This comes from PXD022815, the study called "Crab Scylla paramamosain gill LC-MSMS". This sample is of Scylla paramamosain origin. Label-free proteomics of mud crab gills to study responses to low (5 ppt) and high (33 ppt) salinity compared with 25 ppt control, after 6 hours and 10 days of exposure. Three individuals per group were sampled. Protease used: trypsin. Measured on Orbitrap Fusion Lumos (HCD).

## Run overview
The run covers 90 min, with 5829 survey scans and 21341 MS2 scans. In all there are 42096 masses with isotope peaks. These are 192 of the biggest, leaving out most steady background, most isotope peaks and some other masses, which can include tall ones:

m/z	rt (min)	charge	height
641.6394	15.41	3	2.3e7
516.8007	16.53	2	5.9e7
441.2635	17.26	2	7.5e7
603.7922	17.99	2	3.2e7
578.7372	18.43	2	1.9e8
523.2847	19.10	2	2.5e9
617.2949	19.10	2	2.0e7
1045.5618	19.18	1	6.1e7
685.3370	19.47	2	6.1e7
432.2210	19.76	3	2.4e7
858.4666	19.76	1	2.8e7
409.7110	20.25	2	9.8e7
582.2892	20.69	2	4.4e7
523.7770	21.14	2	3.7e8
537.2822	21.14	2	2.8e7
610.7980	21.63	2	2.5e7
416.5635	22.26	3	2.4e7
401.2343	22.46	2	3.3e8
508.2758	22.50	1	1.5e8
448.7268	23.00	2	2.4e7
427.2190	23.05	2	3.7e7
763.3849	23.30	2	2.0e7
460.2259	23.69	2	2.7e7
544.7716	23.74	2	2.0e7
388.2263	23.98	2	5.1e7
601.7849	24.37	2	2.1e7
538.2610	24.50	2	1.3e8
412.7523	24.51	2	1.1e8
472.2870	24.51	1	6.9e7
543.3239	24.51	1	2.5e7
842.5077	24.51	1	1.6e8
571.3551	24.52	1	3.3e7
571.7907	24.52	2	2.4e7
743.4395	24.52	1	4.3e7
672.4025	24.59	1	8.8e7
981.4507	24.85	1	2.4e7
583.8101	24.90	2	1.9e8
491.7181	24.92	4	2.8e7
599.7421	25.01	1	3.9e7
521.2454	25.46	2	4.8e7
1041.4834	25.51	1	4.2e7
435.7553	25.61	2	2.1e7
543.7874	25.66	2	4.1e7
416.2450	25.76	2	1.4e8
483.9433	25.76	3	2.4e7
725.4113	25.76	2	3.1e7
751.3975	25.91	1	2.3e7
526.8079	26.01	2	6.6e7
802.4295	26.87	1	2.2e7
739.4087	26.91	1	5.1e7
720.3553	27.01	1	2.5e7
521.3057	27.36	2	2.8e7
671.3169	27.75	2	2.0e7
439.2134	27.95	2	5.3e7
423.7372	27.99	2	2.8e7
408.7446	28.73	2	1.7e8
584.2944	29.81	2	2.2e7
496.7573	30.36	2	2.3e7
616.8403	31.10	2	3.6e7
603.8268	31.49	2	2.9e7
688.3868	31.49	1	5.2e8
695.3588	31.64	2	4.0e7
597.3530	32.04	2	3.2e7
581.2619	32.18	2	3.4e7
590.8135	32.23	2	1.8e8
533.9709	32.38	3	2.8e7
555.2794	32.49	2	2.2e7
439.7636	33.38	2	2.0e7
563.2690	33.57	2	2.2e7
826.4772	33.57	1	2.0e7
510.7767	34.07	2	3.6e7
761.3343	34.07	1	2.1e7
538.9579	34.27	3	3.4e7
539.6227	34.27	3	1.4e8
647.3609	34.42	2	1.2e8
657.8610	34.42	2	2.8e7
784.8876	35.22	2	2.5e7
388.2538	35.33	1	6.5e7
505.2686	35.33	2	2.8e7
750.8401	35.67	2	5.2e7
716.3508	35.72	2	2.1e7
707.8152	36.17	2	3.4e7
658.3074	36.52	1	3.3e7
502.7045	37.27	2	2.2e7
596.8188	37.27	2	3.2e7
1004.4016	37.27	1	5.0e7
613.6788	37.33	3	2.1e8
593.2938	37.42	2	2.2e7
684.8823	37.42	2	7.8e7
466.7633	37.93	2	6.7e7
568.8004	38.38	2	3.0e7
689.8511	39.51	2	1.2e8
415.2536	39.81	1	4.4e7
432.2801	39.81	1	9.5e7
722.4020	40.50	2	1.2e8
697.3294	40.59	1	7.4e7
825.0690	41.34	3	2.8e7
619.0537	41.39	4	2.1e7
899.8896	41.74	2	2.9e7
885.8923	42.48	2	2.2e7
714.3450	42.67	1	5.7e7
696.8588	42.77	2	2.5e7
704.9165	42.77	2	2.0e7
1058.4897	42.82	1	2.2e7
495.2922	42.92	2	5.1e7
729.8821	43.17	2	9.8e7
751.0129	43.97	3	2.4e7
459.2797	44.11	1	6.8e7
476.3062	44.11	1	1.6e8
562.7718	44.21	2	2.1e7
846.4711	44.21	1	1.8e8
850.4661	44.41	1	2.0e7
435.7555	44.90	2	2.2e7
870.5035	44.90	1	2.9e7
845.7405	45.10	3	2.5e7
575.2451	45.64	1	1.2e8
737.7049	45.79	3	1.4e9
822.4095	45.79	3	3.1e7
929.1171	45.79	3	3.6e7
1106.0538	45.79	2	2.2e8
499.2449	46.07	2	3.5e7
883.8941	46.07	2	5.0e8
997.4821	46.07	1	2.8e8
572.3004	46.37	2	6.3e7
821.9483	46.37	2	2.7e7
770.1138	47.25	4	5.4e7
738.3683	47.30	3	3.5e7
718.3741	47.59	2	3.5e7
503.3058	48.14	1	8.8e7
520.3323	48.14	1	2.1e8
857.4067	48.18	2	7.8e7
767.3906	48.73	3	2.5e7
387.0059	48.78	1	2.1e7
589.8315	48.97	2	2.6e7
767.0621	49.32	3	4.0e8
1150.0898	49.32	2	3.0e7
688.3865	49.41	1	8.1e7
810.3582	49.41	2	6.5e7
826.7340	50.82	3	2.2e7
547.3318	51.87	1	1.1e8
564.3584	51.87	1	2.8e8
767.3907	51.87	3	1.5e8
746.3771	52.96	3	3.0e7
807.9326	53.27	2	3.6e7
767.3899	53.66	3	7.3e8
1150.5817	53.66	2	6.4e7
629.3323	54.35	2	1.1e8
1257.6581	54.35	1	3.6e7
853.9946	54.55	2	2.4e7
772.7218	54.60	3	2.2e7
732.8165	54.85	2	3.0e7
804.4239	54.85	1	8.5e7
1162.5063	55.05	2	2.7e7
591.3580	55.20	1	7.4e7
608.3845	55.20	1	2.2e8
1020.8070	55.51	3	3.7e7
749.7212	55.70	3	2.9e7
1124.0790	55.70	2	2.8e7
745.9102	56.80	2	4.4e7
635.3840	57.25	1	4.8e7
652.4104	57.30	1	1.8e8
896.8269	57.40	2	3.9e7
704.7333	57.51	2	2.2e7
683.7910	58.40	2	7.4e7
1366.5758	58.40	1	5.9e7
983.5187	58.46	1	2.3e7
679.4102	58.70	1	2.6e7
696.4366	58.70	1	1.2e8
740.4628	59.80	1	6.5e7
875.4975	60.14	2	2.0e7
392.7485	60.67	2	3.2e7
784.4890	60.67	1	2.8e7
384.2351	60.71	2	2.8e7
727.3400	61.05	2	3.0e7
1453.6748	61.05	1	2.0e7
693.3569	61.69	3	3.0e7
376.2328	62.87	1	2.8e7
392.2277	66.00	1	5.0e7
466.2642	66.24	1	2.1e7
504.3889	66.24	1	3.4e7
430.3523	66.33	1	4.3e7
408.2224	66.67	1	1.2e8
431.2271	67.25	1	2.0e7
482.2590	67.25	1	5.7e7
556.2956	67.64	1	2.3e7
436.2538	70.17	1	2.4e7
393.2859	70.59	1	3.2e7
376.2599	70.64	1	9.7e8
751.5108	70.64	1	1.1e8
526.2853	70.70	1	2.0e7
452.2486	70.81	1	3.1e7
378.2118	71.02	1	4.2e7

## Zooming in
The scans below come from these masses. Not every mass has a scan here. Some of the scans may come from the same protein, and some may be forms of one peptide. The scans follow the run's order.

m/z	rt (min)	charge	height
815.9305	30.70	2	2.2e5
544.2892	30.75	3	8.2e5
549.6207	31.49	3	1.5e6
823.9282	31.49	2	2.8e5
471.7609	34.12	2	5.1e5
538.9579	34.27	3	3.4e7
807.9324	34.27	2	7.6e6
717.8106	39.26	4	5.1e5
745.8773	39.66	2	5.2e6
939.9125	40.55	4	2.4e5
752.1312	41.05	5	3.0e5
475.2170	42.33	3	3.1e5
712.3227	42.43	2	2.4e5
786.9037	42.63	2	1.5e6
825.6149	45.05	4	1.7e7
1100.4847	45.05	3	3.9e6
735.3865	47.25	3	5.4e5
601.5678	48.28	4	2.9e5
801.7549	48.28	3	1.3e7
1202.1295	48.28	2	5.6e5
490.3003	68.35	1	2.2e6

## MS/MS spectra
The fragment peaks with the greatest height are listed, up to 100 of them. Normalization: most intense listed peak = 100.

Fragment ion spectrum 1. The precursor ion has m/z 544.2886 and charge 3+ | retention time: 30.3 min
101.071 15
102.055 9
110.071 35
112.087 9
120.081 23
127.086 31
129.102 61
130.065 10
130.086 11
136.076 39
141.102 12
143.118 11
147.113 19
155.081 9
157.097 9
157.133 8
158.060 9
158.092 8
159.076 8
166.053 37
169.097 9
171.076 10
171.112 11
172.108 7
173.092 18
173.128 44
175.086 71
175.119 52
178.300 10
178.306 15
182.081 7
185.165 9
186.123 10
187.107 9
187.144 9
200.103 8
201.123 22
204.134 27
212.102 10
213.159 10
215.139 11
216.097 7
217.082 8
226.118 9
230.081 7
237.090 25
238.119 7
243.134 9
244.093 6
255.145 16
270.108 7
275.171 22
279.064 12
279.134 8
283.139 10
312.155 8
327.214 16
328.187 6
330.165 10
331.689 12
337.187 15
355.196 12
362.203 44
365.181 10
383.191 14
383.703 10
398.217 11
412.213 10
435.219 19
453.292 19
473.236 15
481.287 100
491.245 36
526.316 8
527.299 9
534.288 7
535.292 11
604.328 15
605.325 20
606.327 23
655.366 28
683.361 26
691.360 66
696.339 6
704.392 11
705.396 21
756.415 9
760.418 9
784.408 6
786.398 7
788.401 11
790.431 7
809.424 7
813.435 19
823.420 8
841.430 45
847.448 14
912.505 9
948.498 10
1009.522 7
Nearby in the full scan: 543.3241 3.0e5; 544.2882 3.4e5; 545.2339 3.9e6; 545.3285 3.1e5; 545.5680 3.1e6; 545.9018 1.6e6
Best candidate: RLGPGW[Oxidation]TGVSIESAGK (confidence 0.60) or RLGP[Oxidation]GWTGVSIESAGK (confidence 0.10)
From: DnaJ homolog subfamily C member 10 (O3P69_013691, A0AAW0SR35), if the peptide is right
Explained peaks (first sequence):
mz,ion
102.055,Imm-E
112.087,Imm-R-NH3
127.086,b2-NH3++
129.102,y1-H2O
130.086,y1-NH3
147.113,y1
173.092,y4-NH3++
186.123,y2-H2O
187.107,y2-NH3
204.134,y2
212.102,internal GPG
216.097,internal SAG
275.171,y3
312.155,internal SIE-H2O
327.214,b3
330.165,internal SIE
362.203,y4
383.703,b7-H2O++
412.213,b8-H2O++
453.292,a5
473.236,y5-H2O
481.287,b5
491.245,y5
604.328,y6
655.366,a6
683.361,b6
691.360,y7
756.415,a7
784.408,b7
790.431,y8
813.435,a8
823.420,b8-H2O
841.430,b8
847.448,y9
948.498,y10
1009.522,b10-H2O

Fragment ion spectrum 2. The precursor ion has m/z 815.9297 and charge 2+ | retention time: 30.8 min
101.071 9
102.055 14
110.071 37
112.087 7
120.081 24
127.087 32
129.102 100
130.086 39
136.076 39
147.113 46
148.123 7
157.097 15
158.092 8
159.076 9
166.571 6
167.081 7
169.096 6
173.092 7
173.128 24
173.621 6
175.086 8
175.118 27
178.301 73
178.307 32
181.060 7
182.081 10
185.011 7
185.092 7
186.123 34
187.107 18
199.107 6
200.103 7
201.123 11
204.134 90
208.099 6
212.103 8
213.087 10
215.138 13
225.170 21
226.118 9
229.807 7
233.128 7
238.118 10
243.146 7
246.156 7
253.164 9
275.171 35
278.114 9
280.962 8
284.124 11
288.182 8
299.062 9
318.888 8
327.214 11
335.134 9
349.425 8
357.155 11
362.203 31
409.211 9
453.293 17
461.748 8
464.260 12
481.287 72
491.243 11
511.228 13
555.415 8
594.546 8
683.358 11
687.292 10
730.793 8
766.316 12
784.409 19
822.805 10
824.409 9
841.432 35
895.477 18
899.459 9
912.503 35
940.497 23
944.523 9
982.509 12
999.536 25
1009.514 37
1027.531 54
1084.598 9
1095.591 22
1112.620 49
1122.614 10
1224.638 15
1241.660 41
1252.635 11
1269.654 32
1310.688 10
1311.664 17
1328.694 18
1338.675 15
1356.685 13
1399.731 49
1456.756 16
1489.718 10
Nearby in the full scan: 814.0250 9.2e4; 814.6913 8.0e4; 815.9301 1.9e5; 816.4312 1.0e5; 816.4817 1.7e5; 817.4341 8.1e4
Best candidate: RLGPGW[Oxidation]TGVSIESAGK (confidence 0.75) or RLGP[Oxidation]GWTGVSIESAGK (confidence 0.15)
From: DnaJ homolog subfamily C member 10 (O3P69_013691, A0AAW0SR35)
Explained peaks (first sequence):
mz,ion
102.055,Imm-E
112.087,Imm-R-NH3
129.102,y1-H2O
130.086,y1-NH3
147.113,y1
186.123,y2-H2O
187.107,y2-NH3
204.134,y2
212.103,internal GPG
253.164,b2-NH3
275.171,y3
327.214,b3
357.155,internal PGW[Oxidation]
362.203,y4
453.293,a5
461.748,b9-H2O++
464.260,b5-NH3
481.287,b5
491.243,y5
683.358,b6
784.409,b7
824.409,b8-NH3
841.432,b8
912.503,a9
940.497,b9
999.536,a10
1009.514,b10-H2O
1027.531,b10
1241.660,a12
1252.635,b12-NH3
1269.654,b12
1328.694,a13
1338.675,b13-H2O
1356.685,b13

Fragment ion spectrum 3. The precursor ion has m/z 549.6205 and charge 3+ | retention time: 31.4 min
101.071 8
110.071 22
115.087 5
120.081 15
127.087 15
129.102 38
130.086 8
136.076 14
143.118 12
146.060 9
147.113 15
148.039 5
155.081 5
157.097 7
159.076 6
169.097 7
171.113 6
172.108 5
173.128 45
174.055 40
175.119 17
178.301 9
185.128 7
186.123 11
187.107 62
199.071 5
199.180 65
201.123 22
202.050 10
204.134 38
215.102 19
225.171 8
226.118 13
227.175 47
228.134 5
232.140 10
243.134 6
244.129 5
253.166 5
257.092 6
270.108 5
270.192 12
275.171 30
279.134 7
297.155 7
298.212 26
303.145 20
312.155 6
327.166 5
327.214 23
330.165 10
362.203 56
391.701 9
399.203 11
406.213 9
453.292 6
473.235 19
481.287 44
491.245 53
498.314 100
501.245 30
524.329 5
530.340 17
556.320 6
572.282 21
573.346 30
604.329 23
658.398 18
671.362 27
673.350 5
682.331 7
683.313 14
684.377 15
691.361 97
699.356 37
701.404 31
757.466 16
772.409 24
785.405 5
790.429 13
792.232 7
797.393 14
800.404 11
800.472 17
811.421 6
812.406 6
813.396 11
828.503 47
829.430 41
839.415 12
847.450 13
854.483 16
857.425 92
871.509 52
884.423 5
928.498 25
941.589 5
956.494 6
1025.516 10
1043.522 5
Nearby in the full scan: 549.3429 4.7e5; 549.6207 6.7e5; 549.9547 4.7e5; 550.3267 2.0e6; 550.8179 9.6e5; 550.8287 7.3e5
Best candidate: RLGPGW[Dioxidation]TGVSIESAGK (confidence 0.90)
From: DnaJ homolog subfamily C member 10 (O3P69_013691, A0AAW0SR35)
Explained peaks:
mz,ion
127.087,b2-NH3++
129.102,y1-H2O
130.086,y1-NH3
143.118,internal LG-CO
147.113,y1
155.081,internal GP
157.097,internal GV
159.076,internal TG
171.113,internal LG
173.128,internal SI-CO
186.123,y2-H2O
187.107,y2-NH3
201.123,internal SI
204.134,y2
226.118,internal GVS-H2O
232.140,b5-H2O++
243.134,internal IE
244.129,internal GVS
253.166,b2-NH3
270.192,b2
275.171,y3
312.155,internal SIE-H2O
327.214,b3
330.165,internal SIE
362.203,y4
391.701,b7-H2O++
453.292,a5
473.235,y5-H2O
481.287,b5
491.245,y5
604.329,y6
671.362,a6
673.350,y7-H2O
682.331,b6-NH3
691.361,y7
699.356,b6
772.409,a7
790.429,y8
800.404,b7
829.430,a8
839.415,b8-H2O
847.450,y9
857.425,b8
928.498,a9
956.494,b9
1025.516,b10-H2O
1043.522,b10

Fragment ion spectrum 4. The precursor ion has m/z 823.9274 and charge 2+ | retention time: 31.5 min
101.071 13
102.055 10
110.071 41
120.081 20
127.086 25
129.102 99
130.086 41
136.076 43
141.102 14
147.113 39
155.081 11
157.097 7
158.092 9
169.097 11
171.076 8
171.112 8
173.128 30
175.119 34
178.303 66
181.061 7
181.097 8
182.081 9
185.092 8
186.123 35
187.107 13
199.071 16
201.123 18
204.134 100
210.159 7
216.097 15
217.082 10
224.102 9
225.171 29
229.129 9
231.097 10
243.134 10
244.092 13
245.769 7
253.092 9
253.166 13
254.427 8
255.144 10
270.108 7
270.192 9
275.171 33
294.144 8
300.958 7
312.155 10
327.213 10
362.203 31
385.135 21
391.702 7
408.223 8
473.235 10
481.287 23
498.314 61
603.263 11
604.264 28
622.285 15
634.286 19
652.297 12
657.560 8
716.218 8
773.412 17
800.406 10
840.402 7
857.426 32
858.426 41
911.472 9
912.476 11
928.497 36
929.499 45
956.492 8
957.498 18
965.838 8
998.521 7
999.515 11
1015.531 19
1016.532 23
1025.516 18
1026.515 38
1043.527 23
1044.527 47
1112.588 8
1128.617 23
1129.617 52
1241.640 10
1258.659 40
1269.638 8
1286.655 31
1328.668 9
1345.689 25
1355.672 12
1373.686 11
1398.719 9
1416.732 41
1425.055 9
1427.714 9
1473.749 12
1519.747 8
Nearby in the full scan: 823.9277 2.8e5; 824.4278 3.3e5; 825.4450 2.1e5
The same neutral mass as scan 3, in a different charge state and at about the same time. Shared peaks include scan 3's b7, b8, b9, b10, y1, y2, y3 and y4.
Best candidate: RLGPGW[Dioxidation]TGVSIESAGK (confidence 0.85)
From: DnaJ homolog subfamily C member 10 (O3P69_013691, A0AAW0SR35)
Explained peaks:
mz,ion
102.055,Imm-E
129.102,y1-H2O
130.086,y1-NH3
147.113,y1
186.123,y2-H2O
187.107,y2-NH3
204.134,y2
216.097,internal SAG
253.166,b2-NH3
270.192,b2
275.171,y3
327.213,b3
362.203,y4
473.235,y5-H2O
481.287,b5
800.406,b7
840.402,b8-NH3
857.426,b8
928.497,a9
956.492,b9
1015.531,a10
1016.532,a10 13C
1025.516,b10-H2O
1043.527,b10

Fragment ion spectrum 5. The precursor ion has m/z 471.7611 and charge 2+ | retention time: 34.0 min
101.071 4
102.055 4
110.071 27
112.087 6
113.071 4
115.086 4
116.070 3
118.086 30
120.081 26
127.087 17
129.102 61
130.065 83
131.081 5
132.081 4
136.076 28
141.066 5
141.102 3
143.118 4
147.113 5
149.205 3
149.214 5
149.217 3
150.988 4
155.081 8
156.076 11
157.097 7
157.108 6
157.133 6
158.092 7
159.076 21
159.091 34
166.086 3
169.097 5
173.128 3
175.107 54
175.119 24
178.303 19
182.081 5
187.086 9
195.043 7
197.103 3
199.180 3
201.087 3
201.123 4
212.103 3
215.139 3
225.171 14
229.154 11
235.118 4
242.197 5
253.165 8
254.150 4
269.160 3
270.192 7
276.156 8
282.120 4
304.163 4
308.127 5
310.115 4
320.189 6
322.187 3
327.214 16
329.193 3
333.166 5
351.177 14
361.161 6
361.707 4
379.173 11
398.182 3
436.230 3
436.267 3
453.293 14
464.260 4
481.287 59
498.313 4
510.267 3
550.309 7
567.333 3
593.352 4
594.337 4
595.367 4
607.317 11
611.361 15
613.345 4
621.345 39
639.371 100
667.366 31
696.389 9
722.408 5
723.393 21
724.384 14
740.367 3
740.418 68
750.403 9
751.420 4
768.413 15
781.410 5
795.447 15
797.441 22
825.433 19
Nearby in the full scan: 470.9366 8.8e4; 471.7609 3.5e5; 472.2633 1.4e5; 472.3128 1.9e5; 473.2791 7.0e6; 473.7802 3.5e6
Relative to scan 3, the neutral mass is about 704.33 Da lighter. The peaks in common include scan 3's b2, b3 and b5.
Best candidate: RLGPGWTGV (confidence 0.99)
From: DnaJ homolog subfamily C member 10 (O3P69_013691, A0AAW0SR35)
Explained peaks:
mz,ion
112.087,Imm-R-NH3
118.086,y1
157.097,y2-H2O
159.091,Imm-W
175.107,y2
212.103,internal GPG
242.197,a2
253.165,b2-NH3
270.192,b2
276.156,y3
327.214,b3
398.182,internal GPGW
453.293,a5
464.260,b5-NH3
481.287,b5
639.371,a6
667.366,b6
740.418,a7
750.403,b7-H2O
768.413,b7
797.441,a8
825.433,b8

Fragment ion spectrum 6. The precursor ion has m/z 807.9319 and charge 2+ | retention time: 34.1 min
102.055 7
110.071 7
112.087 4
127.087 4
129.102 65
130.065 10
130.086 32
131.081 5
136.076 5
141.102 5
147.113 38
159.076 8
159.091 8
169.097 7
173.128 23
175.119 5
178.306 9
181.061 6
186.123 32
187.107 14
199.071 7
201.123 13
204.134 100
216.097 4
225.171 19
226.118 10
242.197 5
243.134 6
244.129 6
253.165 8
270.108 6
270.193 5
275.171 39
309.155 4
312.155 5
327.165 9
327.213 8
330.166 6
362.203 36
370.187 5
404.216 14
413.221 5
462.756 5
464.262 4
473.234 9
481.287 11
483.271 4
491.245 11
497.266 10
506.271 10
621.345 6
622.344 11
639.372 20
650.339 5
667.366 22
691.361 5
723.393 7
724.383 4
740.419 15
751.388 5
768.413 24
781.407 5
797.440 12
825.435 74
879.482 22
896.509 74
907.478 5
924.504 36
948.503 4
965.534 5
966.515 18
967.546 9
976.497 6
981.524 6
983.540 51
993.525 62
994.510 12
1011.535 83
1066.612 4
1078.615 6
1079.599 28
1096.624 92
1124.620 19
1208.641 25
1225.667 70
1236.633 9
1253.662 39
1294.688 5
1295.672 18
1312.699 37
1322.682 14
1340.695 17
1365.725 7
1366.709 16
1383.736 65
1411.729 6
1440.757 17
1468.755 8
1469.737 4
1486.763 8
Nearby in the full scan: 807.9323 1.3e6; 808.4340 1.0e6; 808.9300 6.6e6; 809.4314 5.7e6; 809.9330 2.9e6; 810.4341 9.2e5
Relative to scan 3, this peptide measures about 31.99 Da lighter. Recurring here: scan 3's b3, b5, y1, y2, y3, y4, y5 and y7. Shifted by that mass: that scan's b6 to 667.366, b7 to 768.413, b8 to 825.435, b9 to 924.504, b10 to 1011.535.
Best candidate: RLGPGWTGVSIESAGK (confidence 0.99)
From: DnaJ homolog subfamily C member 10 (O3P69_013691, A0AAW0SR35)
Explained peaks:
mz,ion
102.055,Imm-E
112.087,Imm-R-NH3
129.102,y1-H2O
130.086,y1-NH3
131.081,internal TG-CO
147.113,y1
159.076,internal TG
159.091,Imm-W
173.128,internal SI-CO
186.123,y2-H2O
187.107,y2-NH3
201.123,internal SI
204.134,y2
216.097,internal SAG
226.118,internal GVS-H2O
242.197,a2
243.134,internal IE
244.129,internal GVS
253.165,b2-NH3
270.193,b2
275.171,y3
312.155,internal SIE-H2O
327.213,b3
330.166,internal SIE
362.203,y4
404.216,b8-H2O++
413.221,b8++
462.756,b9++
464.262,b5-NH3
473.234,y5-H2O
481.287,b5
491.245,y5
497.266,b10-H2O++
506.271,b10++
639.372,a6
650.339,b6-NH3
667.366,b6
691.361,y7
740.419,a7
751.388,b7-NH3
768.413,b7
797.440,a8
825.435,b8
896.509,a9
907.478,b9-NH3
924.504,b9
948.503,y10
983.540,a10
993.525,b10-H2O
994.510,b10-NH3
1011.535,b10
1096.624,a11
1124.620,b11
1225.667,a12
1236.633,b12-NH3
1253.662,b12
1312.699,a13
1322.682,b13-H2O
1340.695,b13
1383.736,a14
1411.729,b14
1440.757,y15-H2O
1468.755,b15

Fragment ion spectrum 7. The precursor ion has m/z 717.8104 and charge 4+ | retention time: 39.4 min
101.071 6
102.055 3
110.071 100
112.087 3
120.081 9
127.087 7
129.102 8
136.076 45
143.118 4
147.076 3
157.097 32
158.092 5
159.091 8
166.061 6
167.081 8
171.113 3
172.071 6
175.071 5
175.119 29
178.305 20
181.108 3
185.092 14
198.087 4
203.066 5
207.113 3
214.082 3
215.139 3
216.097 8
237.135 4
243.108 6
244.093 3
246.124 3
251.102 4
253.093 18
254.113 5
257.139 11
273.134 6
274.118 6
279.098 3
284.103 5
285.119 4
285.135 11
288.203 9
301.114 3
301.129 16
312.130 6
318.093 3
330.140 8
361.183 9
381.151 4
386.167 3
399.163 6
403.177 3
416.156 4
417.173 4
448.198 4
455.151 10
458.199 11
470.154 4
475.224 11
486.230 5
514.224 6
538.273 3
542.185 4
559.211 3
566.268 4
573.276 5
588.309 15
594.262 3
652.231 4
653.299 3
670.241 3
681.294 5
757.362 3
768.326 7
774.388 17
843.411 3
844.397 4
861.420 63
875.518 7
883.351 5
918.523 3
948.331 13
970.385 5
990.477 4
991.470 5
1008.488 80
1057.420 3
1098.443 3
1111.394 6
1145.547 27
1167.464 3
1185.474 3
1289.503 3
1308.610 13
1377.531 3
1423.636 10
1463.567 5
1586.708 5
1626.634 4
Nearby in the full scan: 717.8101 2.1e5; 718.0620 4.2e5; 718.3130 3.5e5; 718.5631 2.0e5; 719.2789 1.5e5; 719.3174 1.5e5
Best candidate: PSSGGGAVHDSDSQYDYHFSWLNGER (confidence 0.99)
From: DnaJ homolog subfamily C member 10 (O3P69_013691, A0AAW0SR35)
Explained peaks:
mz,ion
101.071,Imm-Q
102.055,Imm-E
110.071,Imm-H
112.087,Imm-R-NH3
120.081,Imm-F
136.076,Imm-Y
143.118,internal AV-CO
147.076,internal SS-CO
157.097,a2
158.092,y1-NH3
159.091,Imm-W
167.081,b2-H2O
171.113,internal AV
172.071,internal NG
175.071,internal SS
175.119,y1
185.092,b2
198.087,internal SQ-H2O
203.066,internal DS
216.097,internal SQ
237.135,internal VH
243.108,internal GGGA
246.124,internal SW-CO
251.102,internal YD-CO
253.093,internal HD
254.113,b3-H2O
257.139,internal HF-CO
273.134,internal YH-CO
274.118,internal SW
279.098,internal YD
285.135,internal HF
301.114,internal NGE
301.129,internal YH
318.093,internal DSD
361.183,y3
386.167,b5
416.156,internal DYH
448.198,internal YHF
455.151,internal HDSD
458.199,y4-NH3
475.224,y4
486.230,a7
514.224,b7
573.276,y9++
588.309,y5
757.362,y6-NH3
774.388,y6
843.411,y7-H2O
844.397,y7-NH3
861.420,y7
990.477,y8-H2O
991.470,y8-NH3
1008.488,y8
1145.547,y9
1308.610,y10
1423.636,y11
1586.708,y12

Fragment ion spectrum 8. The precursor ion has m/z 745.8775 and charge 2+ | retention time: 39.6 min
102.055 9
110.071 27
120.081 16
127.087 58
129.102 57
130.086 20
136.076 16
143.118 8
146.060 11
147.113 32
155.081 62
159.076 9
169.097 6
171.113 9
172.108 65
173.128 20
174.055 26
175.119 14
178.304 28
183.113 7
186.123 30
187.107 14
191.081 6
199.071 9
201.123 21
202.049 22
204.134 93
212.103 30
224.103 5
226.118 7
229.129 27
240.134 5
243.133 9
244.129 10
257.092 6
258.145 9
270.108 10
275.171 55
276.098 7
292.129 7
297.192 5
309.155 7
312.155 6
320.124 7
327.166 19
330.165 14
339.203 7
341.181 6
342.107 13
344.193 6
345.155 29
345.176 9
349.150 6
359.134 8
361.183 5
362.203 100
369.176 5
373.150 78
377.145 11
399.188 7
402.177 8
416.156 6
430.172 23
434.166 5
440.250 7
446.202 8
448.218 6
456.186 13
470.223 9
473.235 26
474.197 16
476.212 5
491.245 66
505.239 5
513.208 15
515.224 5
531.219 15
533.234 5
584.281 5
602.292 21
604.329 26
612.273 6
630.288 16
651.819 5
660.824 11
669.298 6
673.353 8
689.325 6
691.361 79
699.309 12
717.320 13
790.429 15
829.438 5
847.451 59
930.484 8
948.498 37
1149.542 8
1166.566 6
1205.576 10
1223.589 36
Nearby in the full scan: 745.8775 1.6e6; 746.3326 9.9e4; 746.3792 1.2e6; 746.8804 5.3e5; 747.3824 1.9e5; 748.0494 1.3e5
Against scan 3, the neutral mass is about 156.10 Da lighter. Recurring here: scan 3's y2, y3, y4, y5, y6, y7, y8 and y9. Shifted by that mass: that scan's b3 to 171.113 (b2 here).
Best candidate: LGPGW[Dioxidation]TGVSIESAGK (confidence 0.90)
From: DnaJ homolog subfamily C member 10 (O3P69_013691, A0AAW0SR35)
Explained peaks:
mz,ion
102.055,Imm-E
127.087,internal GP-CO
129.102,y1-H2O
130.086,y1-NH3
143.118,a2
147.113,y1
155.081,internal GP
159.076,internal TG
171.113,b2
173.128,internal SI-CO
183.113,internal SI-H2O
186.123,y2-H2O
187.107,y2-NH3
201.123,internal SI
204.134,y2
212.103,internal GPG
226.118,internal GVS-H2O
243.133,internal IE
244.129,internal GVS
258.145,y3-NH3
275.171,y3
276.098,internal GW[Dioxidation]
292.129,internal W[Dioxidation]T-CO
312.155,internal SIE-H2O
320.124,internal W[Dioxidation]T
330.165,internal SIE
344.193,y4-H2O
345.176,y4-NH3
359.134,internal GW[Dioxidation]T-H2O
362.203,y4
373.150,internal PGW[Dioxidation]
377.145,internal GW[Dioxidation]T
430.172,internal GPGW[Dioxidation]
434.166,internal GW[Dioxidation]TG
473.235,y5-H2O
474.197,internal PGW[Dioxidation]T
476.212,internal W[Dioxidation]TGV
491.245,y5
531.219,internal PGW[Dioxidation]TG
604.329,y6
630.288,internal PGW[Dioxidation]TGV
651.819,y13-H2O++
660.824,y13++
673.353,y7-H2O
691.361,y7
790.429,y8
829.438,y9-H2O
847.451,y9
930.484,y10-H2O
948.498,y10
1149.542,y11-NH3
1166.566,y11
1205.576,y12-H2O
1223.589,y12

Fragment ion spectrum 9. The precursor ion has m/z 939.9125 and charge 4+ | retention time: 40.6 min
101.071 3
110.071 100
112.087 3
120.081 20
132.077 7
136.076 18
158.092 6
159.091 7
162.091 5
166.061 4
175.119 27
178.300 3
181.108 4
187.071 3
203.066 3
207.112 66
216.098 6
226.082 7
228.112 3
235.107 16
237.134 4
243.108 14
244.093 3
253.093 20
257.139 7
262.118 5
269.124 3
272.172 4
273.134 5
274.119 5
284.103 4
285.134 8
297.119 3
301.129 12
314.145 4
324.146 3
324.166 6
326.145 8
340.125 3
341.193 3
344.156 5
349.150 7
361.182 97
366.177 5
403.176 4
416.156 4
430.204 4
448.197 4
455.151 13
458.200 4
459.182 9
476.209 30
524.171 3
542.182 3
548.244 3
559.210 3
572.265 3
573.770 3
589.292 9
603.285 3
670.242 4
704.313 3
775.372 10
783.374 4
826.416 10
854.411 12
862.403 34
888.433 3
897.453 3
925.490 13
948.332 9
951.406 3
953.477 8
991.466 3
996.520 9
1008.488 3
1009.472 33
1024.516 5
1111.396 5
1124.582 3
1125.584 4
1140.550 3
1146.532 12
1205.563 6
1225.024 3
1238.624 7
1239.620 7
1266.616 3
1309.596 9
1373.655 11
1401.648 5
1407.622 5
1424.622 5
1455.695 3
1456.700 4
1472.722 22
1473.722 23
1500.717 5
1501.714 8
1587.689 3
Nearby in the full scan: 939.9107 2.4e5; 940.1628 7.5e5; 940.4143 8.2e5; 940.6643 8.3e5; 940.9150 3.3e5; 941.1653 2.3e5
Best candidate: SFNQAPSRPSSGGGAVHDSDSQYDYHFSWLN[Deamidated]GER (confidence 0.99)
From: DnaJ homolog subfamily C member 10 (O3P69_013691, A0AAW0SR35)
Explained peaks:
mz,ion
101.071,Imm-Q
110.071,Imm-H
112.087,Imm-R-NH3
120.081,Imm-F
136.076,Imm-Y
158.092,y1-NH3
159.091,Imm-W
175.119,y1
187.071,internal GE
203.066,internal DS
207.112,a2
216.098,internal SQ
235.107,b2
237.134,internal VH
243.108,internal NQ
253.093,internal HD
257.139,internal HF-CO
262.118,internal FN
273.134,internal YH-CO
274.119,internal SW
285.134,internal HF
301.129,internal YH
314.145,internal NQA
340.125,internal HDS
341.193,internal PSR
344.156,y3-NH3
349.150,b3
361.182,y3
416.156,internal DYH
448.197,internal YHF
455.151,internal HDSD
458.200,y4-H2O
459.182,y4-NH3
476.209,y4
548.244,b5
572.265,y5-NH3
573.770,y9++
589.292,y5
775.372,y6
862.403,y7
888.433,b8
991.466,y8-H2O
1009.472,y8
1146.532,y9
1309.596,y10
1373.655,a15
1401.648,b15
1424.622,y11
1472.722,a16
1473.722,a16 13C
1500.717,b16
1501.714,b16 13C
1587.689,y12

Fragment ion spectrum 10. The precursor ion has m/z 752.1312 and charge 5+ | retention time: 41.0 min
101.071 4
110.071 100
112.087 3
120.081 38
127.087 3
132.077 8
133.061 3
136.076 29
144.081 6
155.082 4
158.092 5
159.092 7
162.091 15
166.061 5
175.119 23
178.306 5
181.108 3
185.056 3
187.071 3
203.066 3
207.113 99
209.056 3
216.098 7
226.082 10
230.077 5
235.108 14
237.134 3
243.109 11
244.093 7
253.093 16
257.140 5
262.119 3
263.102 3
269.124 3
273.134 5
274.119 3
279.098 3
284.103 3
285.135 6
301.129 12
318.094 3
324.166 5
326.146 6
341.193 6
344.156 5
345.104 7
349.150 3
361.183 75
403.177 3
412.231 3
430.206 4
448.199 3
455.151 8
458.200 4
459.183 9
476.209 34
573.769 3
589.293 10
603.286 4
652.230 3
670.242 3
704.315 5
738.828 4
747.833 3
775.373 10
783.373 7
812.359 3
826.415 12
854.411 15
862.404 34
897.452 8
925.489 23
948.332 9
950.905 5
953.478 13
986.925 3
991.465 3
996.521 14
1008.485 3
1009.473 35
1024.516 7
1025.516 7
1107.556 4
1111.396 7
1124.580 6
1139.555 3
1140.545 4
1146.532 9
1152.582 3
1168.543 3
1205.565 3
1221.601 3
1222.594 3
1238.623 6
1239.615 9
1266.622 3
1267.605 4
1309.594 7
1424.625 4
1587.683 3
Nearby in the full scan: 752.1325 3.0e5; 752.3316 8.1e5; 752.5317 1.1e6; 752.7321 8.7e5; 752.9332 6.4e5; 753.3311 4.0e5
The same neutral mass as scan 9, at another charge and at about the same time. Recurring here: scan 9's y6, y7, y8, y9, y9++, y10, y11 and y12.
Best candidate: SFNQAPSRPSSGGGAVHDSDSQYDYHFSWLN[Deamidated]GER (confidence 0.90)
From: DnaJ homolog subfamily C member 10 (O3P69_013691, A0AAW0SR35)
Explained peaks:
mz,ion
101.071,Imm-Q
110.071,Imm-H
112.087,Imm-R-NH3
120.081,Imm-F
136.076,Imm-Y
158.092,y1-NH3
159.092,Imm-W
175.119,y1
185.056,internal DS-H2O
187.071,internal GE
203.066,internal DS
207.113,a2
216.098,internal SQ
235.108,b2
237.134,internal VH
243.109,internal NQ
253.093,internal HD
257.140,internal HF-CO
262.119,internal FN
273.134,internal YH-CO
274.119,internal SW
279.098,internal YD
285.135,internal HF
301.129,internal YH
318.094,internal DSD
341.193,internal PSR
344.156,y3-NH3
349.150,b3
361.183,y3
412.231,internal APSR
448.199,internal YHF
455.151,internal HDSD
458.200,y4-H2O
459.183,y4-NH3
476.209,y4
573.769,y9++
589.293,y5
775.373,y6
862.404,y7
991.465,y8-H2O
1009.473,y8
1146.532,y9
1309.594,y10
1424.625,y11
1587.683,y12

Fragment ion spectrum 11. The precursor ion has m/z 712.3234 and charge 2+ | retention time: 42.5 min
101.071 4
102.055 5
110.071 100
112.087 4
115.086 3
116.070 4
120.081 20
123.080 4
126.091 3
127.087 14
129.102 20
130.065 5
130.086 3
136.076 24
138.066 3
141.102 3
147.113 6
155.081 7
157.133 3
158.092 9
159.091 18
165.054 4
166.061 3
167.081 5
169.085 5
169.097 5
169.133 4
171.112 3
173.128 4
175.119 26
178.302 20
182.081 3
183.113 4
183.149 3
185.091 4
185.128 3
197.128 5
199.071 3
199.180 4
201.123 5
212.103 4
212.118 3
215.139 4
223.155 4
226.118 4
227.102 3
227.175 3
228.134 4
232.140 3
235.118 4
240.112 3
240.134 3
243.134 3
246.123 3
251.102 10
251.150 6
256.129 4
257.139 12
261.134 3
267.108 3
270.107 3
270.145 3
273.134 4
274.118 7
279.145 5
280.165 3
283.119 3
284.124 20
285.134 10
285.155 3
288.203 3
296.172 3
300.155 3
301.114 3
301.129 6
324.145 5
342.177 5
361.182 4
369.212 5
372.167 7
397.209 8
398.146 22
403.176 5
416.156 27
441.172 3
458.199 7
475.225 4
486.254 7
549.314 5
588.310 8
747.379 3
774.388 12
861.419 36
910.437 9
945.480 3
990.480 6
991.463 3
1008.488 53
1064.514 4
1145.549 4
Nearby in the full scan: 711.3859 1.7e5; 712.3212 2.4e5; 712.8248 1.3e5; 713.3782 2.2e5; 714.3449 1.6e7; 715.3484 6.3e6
Relative to scan 7, the neutral mass is about 1444.58 Da lighter. Recurring here: scan 7's y1, y3, y4, y5, y6, y7, y8 and y9.
Best candidate: DYHFSWLNGER (confidence 0.99)
From: DnaJ homolog subfamily C member 10 (O3P69_013691, A0AAW0SR35)
Explained peaks:
mz,ion
102.055,Imm-E
110.071,Imm-H
112.087,Imm-R-NH3
120.081,Imm-F
136.076,Imm-Y
158.092,y1-NH3
159.091,Imm-W
175.119,y1
228.134,internal LN
246.123,internal SW-CO
251.102,a2
257.139,internal HF-CO
273.134,internal YH-CO
274.118,internal SW
285.134,internal HF
285.155,internal LNG
301.114,internal NGE
301.129,internal YH
361.182,y3
372.167,internal HFS
398.146,b3-H2O
416.156,b3
458.199,y4-NH3
475.225,y4
588.310,y5
774.388,y6
861.419,y7
990.480,y8-H2O
991.463,y8-NH3
1008.488,y8
1145.549,y9

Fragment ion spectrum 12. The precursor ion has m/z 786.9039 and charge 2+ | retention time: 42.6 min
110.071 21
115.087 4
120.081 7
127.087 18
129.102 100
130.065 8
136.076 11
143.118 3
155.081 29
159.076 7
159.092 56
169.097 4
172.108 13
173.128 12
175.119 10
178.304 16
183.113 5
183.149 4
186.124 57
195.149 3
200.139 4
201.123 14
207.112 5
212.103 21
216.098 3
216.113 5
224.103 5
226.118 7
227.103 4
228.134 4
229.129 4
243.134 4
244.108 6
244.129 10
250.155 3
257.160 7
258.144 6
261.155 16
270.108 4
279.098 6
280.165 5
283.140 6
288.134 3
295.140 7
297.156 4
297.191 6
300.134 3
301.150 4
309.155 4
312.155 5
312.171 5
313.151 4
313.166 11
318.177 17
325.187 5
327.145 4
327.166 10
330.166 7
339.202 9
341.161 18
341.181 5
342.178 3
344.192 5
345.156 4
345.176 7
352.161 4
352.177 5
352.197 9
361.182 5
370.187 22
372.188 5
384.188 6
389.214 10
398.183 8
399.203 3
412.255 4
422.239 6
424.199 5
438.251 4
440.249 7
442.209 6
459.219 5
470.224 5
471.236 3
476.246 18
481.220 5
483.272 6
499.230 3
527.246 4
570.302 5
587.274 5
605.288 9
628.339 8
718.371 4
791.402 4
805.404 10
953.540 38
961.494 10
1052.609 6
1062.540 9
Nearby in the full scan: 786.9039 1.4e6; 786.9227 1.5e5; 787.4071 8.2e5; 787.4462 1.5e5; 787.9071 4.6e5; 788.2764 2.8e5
Best candidate: LGPGWTGVSIESAGKN (confidence 0.99)
From: DnaJ homolog subfamily C member 10 (O3P69_013691, A0AAW0SR35)
Explained peaks:
mz,ion
143.118,a2
159.092,Imm-W
212.103,internal GPG
216.098,internal SAG
244.129,y2-NH3
250.155,b3-H2O
257.160,internal AGK
258.144,internal TGV
261.155,y2
297.191,a4
301.150,y3-NH3
312.155,internal SIE-H2O
318.177,y3
325.187,b4
327.145,internal GWT-H2O
330.166,internal SIE
341.161,internal PGW
344.192,internal SAGK
345.156,internal GWT
345.176,internal TGVS
372.188,y4-NH3
389.214,y4
398.183,internal GPGW
442.209,internal PGWT
459.219,y5-NH3
476.246,y5
499.230,internal PGWTG
587.274,y6-H2O
605.288,y6
718.371,y7
805.404,y8
961.494,y10
1062.540,y11

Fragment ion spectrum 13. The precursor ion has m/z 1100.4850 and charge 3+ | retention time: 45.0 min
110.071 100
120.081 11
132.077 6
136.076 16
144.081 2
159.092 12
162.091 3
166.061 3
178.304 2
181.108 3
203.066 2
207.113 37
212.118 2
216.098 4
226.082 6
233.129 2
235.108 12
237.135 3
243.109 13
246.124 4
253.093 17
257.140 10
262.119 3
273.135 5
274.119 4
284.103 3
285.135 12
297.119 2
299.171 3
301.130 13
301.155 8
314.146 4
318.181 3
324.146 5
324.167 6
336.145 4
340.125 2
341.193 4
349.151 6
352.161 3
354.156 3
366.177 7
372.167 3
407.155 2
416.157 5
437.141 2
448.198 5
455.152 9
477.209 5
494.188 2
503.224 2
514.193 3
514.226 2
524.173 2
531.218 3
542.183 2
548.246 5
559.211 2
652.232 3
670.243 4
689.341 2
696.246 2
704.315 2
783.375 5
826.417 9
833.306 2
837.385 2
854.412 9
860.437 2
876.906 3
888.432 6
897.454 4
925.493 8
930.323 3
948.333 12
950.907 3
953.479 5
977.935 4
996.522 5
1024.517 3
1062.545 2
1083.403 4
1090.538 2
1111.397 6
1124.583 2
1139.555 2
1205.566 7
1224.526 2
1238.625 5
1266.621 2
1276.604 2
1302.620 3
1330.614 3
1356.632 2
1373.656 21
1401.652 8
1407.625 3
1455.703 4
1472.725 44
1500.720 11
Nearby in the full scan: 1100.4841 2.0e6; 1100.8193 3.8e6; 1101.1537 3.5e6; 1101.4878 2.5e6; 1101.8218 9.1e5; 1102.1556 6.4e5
Compared with scan 10, this peptide measures about 457.19 Da lighter. Recurring here: scan 10's b2 and b3. Moved by the same mass: that scan's y6 to 318.181 (y2 here), y9 to 689.341 (y5 here).
Best candidate: SFNQAPSRPSSGGGAVHDSDSQYDYHFSWL (confidence 0.90)
From: DnaJ homolog subfamily C member 10 (O3P69_013691, A0AAW0SR35)
Explained peaks:
mz,ion
110.071,Imm-H
120.081,Imm-F
136.076,Imm-Y
159.092,Imm-W
207.113,a2
235.108,b2
243.109,internal GGGA
314.146,internal NQA
318.181,y2
340.125,internal HDS
341.193,internal PSR
349.151,b3
352.161,internal VHD
354.156,internal HFS-H2O
372.167,internal HFS
407.155,internal QYD
416.157,internal DYH
448.198,internal YHF
455.152,internal HDSD
477.209,b4
494.188,internal DSQY
531.218,b5-NH3
548.246,b5
689.341,y5
860.437,a8
876.906,b18++
888.432,b8
977.935,b20++
1224.526,b24++
1302.620,a14
1330.614,b14
1373.656,a15
1401.652,b15
1472.725,a16
1500.720,b16

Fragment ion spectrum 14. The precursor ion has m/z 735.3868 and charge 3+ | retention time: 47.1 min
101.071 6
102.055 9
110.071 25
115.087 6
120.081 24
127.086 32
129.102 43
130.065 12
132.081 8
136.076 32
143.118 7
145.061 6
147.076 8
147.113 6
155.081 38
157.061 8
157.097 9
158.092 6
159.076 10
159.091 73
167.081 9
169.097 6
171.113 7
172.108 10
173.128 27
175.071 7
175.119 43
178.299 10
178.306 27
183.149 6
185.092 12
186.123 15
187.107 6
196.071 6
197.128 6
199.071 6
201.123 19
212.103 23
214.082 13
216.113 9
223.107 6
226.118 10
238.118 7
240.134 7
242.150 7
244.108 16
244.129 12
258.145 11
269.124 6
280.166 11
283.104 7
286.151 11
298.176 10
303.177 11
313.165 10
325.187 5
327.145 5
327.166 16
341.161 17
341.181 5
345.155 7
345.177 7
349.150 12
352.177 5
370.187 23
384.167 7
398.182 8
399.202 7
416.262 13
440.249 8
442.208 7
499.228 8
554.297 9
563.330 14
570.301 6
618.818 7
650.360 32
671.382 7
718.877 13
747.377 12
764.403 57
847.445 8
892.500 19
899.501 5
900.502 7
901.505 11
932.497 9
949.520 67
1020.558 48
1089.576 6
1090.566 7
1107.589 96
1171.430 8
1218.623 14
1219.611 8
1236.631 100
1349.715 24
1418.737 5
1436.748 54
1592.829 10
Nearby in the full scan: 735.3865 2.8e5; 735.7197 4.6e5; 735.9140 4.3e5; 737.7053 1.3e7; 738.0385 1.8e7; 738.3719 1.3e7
Relative to scan 12, this peptide measures about 631.35 Da heavier. The peaks in common include scan 12's b4. Shifted by that mass: scan 12's y2 to 892.500 (y7 here), y3 to 949.520 (y8 here), y4 to 1020.558 (y9 here), y5 to 1107.589 (y10 here), y6 to 1236.631 (y11 here).
Best candidate: LGPGWTGVSIESAGKNSFIQR (confidence 0.99)
From: DnaJ homolog subfamily C member 10 (O3P69_013691, A0AAW0SR35)
Explained peaks:
mz,ion
101.071,Imm-Q
102.055,Imm-E
120.081,Imm-F
127.086,internal GP-CO
129.102,internal GV-CO
143.118,a2
155.081,internal GP
157.097,internal GV
158.092,y1-NH3
159.076,internal TG
159.091,Imm-W
169.097,internal VS-H2O
171.113,b2
173.128,internal SI-CO
175.119,y1
186.123,internal GK
187.107,internal VS
201.123,internal SI
212.103,internal GPG
216.113,internal GW-CO
226.118,internal GVS-H2O
240.134,internal TGV-H2O
242.150,internal IQ
244.108,internal GW
244.129,internal GVS
258.145,internal TGV
286.151,y2-NH3
303.177,y2
325.187,b4
327.145,internal GWT-H2O
341.161,internal PGW
345.155,internal GWT
345.177,internal TGVS
349.150,internal NSF
398.182,internal GPGW
416.262,y3
442.208,internal PGWT
499.228,internal PGWTG
554.297,y10++
563.330,y4
618.818,y11++
650.360,y5
718.877,y13++
747.377,y6-NH3
764.403,y6
847.445,y16++
892.500,y7
932.497,y8-NH3
949.520,y8
1020.558,y9
1089.576,y10-H2O
1090.566,y10-NH3
1107.589,y10
1218.623,y11-H2O
1219.611,y11-NH3
1236.631,y11
1349.715,y12
1418.737,y13-H2O
1436.748,y13
1592.829,y15

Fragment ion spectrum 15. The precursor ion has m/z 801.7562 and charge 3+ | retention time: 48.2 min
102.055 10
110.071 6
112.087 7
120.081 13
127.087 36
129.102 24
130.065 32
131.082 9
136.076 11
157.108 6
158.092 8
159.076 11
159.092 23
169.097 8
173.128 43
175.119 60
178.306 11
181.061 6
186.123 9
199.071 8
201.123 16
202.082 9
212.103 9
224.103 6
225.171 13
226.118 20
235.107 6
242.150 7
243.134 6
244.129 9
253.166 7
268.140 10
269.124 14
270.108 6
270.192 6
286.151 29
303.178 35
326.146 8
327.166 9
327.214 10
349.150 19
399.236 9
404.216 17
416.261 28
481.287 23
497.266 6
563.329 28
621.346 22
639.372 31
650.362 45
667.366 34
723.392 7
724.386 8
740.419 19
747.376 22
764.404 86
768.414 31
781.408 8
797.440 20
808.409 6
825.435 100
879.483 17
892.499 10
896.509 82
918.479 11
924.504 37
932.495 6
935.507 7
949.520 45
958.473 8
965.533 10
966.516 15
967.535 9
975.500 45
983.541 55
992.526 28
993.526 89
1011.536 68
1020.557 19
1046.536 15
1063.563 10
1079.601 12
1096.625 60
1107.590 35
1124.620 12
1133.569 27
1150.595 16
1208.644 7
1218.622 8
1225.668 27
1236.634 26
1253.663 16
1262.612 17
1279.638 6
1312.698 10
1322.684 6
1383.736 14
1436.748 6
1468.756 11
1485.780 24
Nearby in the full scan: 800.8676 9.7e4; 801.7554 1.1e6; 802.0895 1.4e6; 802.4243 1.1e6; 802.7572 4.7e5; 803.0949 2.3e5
Against scan 14, the neutral mass is about 199.11 Da heavier. The peaks in common include that scan's y1, y2, y3, y4, y5 and y6.
Best candidate: RLGPGWTGVSIESAGK[Carbamyl]NSFIQR (confidence 0.90)
From: DnaJ homolog subfamily C member 10 (O3P69_013691, A0AAW0SR35)
Explained peaks:
mz,ion
102.055,Imm-E
112.087,Imm-R-NH3
120.081,Imm-F
127.087,b2-NH3++
131.082,internal TG-CO
157.108,y1-H2O
158.092,y1-NH3
159.076,internal TG
159.092,Imm-W
173.128,internal SI-CO
175.119,y1
201.123,internal SI
202.082,internal NS
212.103,internal GPG
226.118,internal GVS-H2O
235.107,internal SF
242.150,internal IQ
243.134,internal IE
244.129,internal GVS
253.166,b2-NH3
270.192,b2
286.151,y2-NH3
303.178,y2
327.214,b3
349.150,internal NSF
399.236,y3-NH3
404.216,b8-H2O++
416.261,y3
481.287,b5
497.266,b10-H2O++
563.329,y4
639.372,a6
650.362,y5
667.366,b6
740.419,a7
747.376,y6-NH3
764.404,y6
768.414,b7
781.408,y14-NH3++
797.440,a8
808.409,b8-NH3
825.435,b8
896.509,a9
918.479,y7-NH3
924.504,b9
935.507,y7
975.500,y8-NH3
983.541,a10
992.526,y8
993.526,b10-H2O
1011.536,b10
1046.536,y9-NH3
1063.563,y9
1096.625,a11
1107.590,b11-NH3
1124.620,b11
1133.569,y10-NH3
1150.595,y10
1225.668,a12
1236.634,b12-NH3
1253.663,b12
1262.612,y11-NH3
1279.638,y11
1322.684,b13-H2O
1468.756,b15

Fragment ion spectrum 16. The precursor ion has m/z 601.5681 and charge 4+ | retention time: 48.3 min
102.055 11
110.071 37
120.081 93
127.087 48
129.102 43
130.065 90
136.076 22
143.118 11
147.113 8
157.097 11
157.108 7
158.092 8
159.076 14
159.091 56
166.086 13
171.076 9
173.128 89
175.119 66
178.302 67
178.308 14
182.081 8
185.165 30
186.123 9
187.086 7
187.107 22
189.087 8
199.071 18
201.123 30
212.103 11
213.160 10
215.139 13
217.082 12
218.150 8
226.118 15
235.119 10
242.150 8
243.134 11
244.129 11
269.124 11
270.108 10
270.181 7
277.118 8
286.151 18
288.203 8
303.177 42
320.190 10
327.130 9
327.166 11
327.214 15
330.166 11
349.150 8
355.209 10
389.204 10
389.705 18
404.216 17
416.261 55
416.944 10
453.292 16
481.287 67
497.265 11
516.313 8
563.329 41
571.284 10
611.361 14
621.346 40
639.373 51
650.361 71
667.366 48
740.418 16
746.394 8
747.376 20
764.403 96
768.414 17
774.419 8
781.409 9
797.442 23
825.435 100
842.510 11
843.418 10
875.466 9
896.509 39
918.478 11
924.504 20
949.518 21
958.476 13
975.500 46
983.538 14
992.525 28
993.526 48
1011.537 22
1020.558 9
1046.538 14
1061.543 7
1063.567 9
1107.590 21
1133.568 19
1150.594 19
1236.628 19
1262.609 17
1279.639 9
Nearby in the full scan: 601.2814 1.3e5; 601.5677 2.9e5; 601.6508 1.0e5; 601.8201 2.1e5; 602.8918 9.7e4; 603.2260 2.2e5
Same neutral mass as scan 15, at another charge and at about the same time. The peaks in common include that scan's y3, y4, y5, y6, y8, y9, y10 and y11.
Best candidate: RLGPGWTGVSIESAGK[Carbamyl]NSFIQR (confidence 0.90)
From: DnaJ homolog subfamily C member 10 (O3P69_013691, A0AAW0SR35)
Explained peaks:
mz,ion
102.055,Imm-E
120.081,Imm-F
127.087,b2-NH3++
129.102,internal GV-CO
157.097,internal GV
157.108,y1-H2O
158.092,y1-NH3
159.076,internal TG
159.091,Imm-W
173.128,internal SI-CO
175.119,y1
187.107,internal VS
189.087,internal ES-CO
199.071,internal ES-H2O
201.123,internal SI
212.103,internal GPG
215.139,internal IE-CO
217.082,internal ES
226.118,internal GVS-H2O
242.150,internal IQ
243.134,internal IE
244.129,internal GVS
286.151,y2-NH3
303.177,y2
327.214,b3
330.166,internal SIE
349.150,internal NSF
404.216,b8-H2O++
416.261,y3
453.292,a5
481.287,b5
497.265,b10-H2O++
563.329,y4
639.373,a6
650.361,y5
667.366,b6
740.418,a7
746.394,y6-H2O
747.376,y6-NH3
764.403,y6
768.414,b7
781.409,y14-NH3++
797.442,a8
825.435,b8
896.509,a9
918.478,y7-NH3
924.504,b9
975.500,y8-NH3
983.538,a10
992.525,y8
993.526,b10-H2O
1011.537,b10
1046.538,y9-NH3
1063.567,y9
1107.590,b11-NH3
1133.568,y10-NH3
1150.594,y10
1236.628,b12-NH3
1262.609,y11-NH3
1279.639,y11

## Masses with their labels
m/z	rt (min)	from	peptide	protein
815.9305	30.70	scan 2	RLGPGW[Oxidation]TGVSIESAGK (site uncertain)	DnaJ homolog subfamily C member 10 (A0AAW0SR35)
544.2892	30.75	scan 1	RLGPGW[Oxidation]TGVSIESAGK (uncertain)	DnaJ homolog subfamily C member 10 (A0AAW0SR35), if the peptide is right
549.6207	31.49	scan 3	RLGPGW[Dioxidation]TGVSIESAGK	DnaJ homolog subfamily C member 10 (A0AAW0SR35)
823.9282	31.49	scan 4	RLGPGW[Dioxidation]TGVSIESAGK	DnaJ homolog subfamily C member 10 (A0AAW0SR35)
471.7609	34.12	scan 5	RLGPGWTGV	DnaJ homolog subfamily C member 10 (A0AAW0SR35)
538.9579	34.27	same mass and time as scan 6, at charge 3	RLGPGWTGVSIESAGK	DnaJ homolog subfamily C member 10 (A0AAW0SR35)
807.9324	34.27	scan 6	RLGPGWTGVSIESAGK	DnaJ homolog subfamily C member 10 (A0AAW0SR35)
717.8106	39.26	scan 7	PSSGGGAVHDSDSQYDYHFSWLNGER	DnaJ homolog subfamily C member 10 (A0AAW0SR35)
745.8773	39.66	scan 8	LGPGW[Dioxidation]TGVSIESAGK	DnaJ homolog subfamily C member 10 (A0AAW0SR35)
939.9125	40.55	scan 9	SFNQAPSRPSSGGGAVHDSDSQYDYHFSWLN[Deamidated]GER	DnaJ homolog subfamily C member 10 (A0AAW0SR35)
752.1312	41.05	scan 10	SFNQAPSRPSSGGGAVHDSDSQYDYHFSWLN[Deamidated]GER	DnaJ homolog subfamily C member 10 (A0AAW0SR35)
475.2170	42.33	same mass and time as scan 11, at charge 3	DYHFSWLNGER	DnaJ homolog subfamily C member 10 (A0AAW0SR35)
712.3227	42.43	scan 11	DYHFSWLNGER	DnaJ homolog subfamily C member 10 (A0AAW0SR35)
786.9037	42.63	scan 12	LGPGWTGVSIESAGKN	DnaJ homolog subfamily C member 10 (A0AAW0SR35)
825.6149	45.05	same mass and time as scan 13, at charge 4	SFNQAPSRPSSGGGAVHDSDSQYDYHFSWL	DnaJ homolog subfamily C member 10 (A0AAW0SR35)
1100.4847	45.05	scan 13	SFNQAPSRPSSGGGAVHDSDSQYDYHFSWL	DnaJ homolog subfamily C member 10 (A0AAW0SR35)
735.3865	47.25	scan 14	LGPGWTGVSIESAGKNSFIQR	DnaJ homolog subfamily C member 10 (A0AAW0SR35)
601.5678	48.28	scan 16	RLGPGWTGVSIESAGK[Carbamyl]NSFIQR	DnaJ homolog subfamily C member 10 (A0AAW0SR35)
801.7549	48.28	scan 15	RLGPGWTGVSIESAGK[Carbamyl]NSFIQR	DnaJ homolog subfamily C member 10 (A0AAW0SR35)
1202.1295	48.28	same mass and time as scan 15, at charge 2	RLGPGWTGVSIESAGK[Carbamyl]NSFIQR	DnaJ homolog subfamily C member 10 (A0AAW0SR35)
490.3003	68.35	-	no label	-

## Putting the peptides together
- Scans 2, 3, 4, 5, 6, 7, 8, 9, 10, 11, 12, 13, 14, 15 and 16: 10 peptides of DnaJ homolog subfamily C member 10 (O3P69_013691, A0AAW0SR35). These scans cover residues 97-130 and 144-165 of its 1078 residues. Scan 1 may belong here too.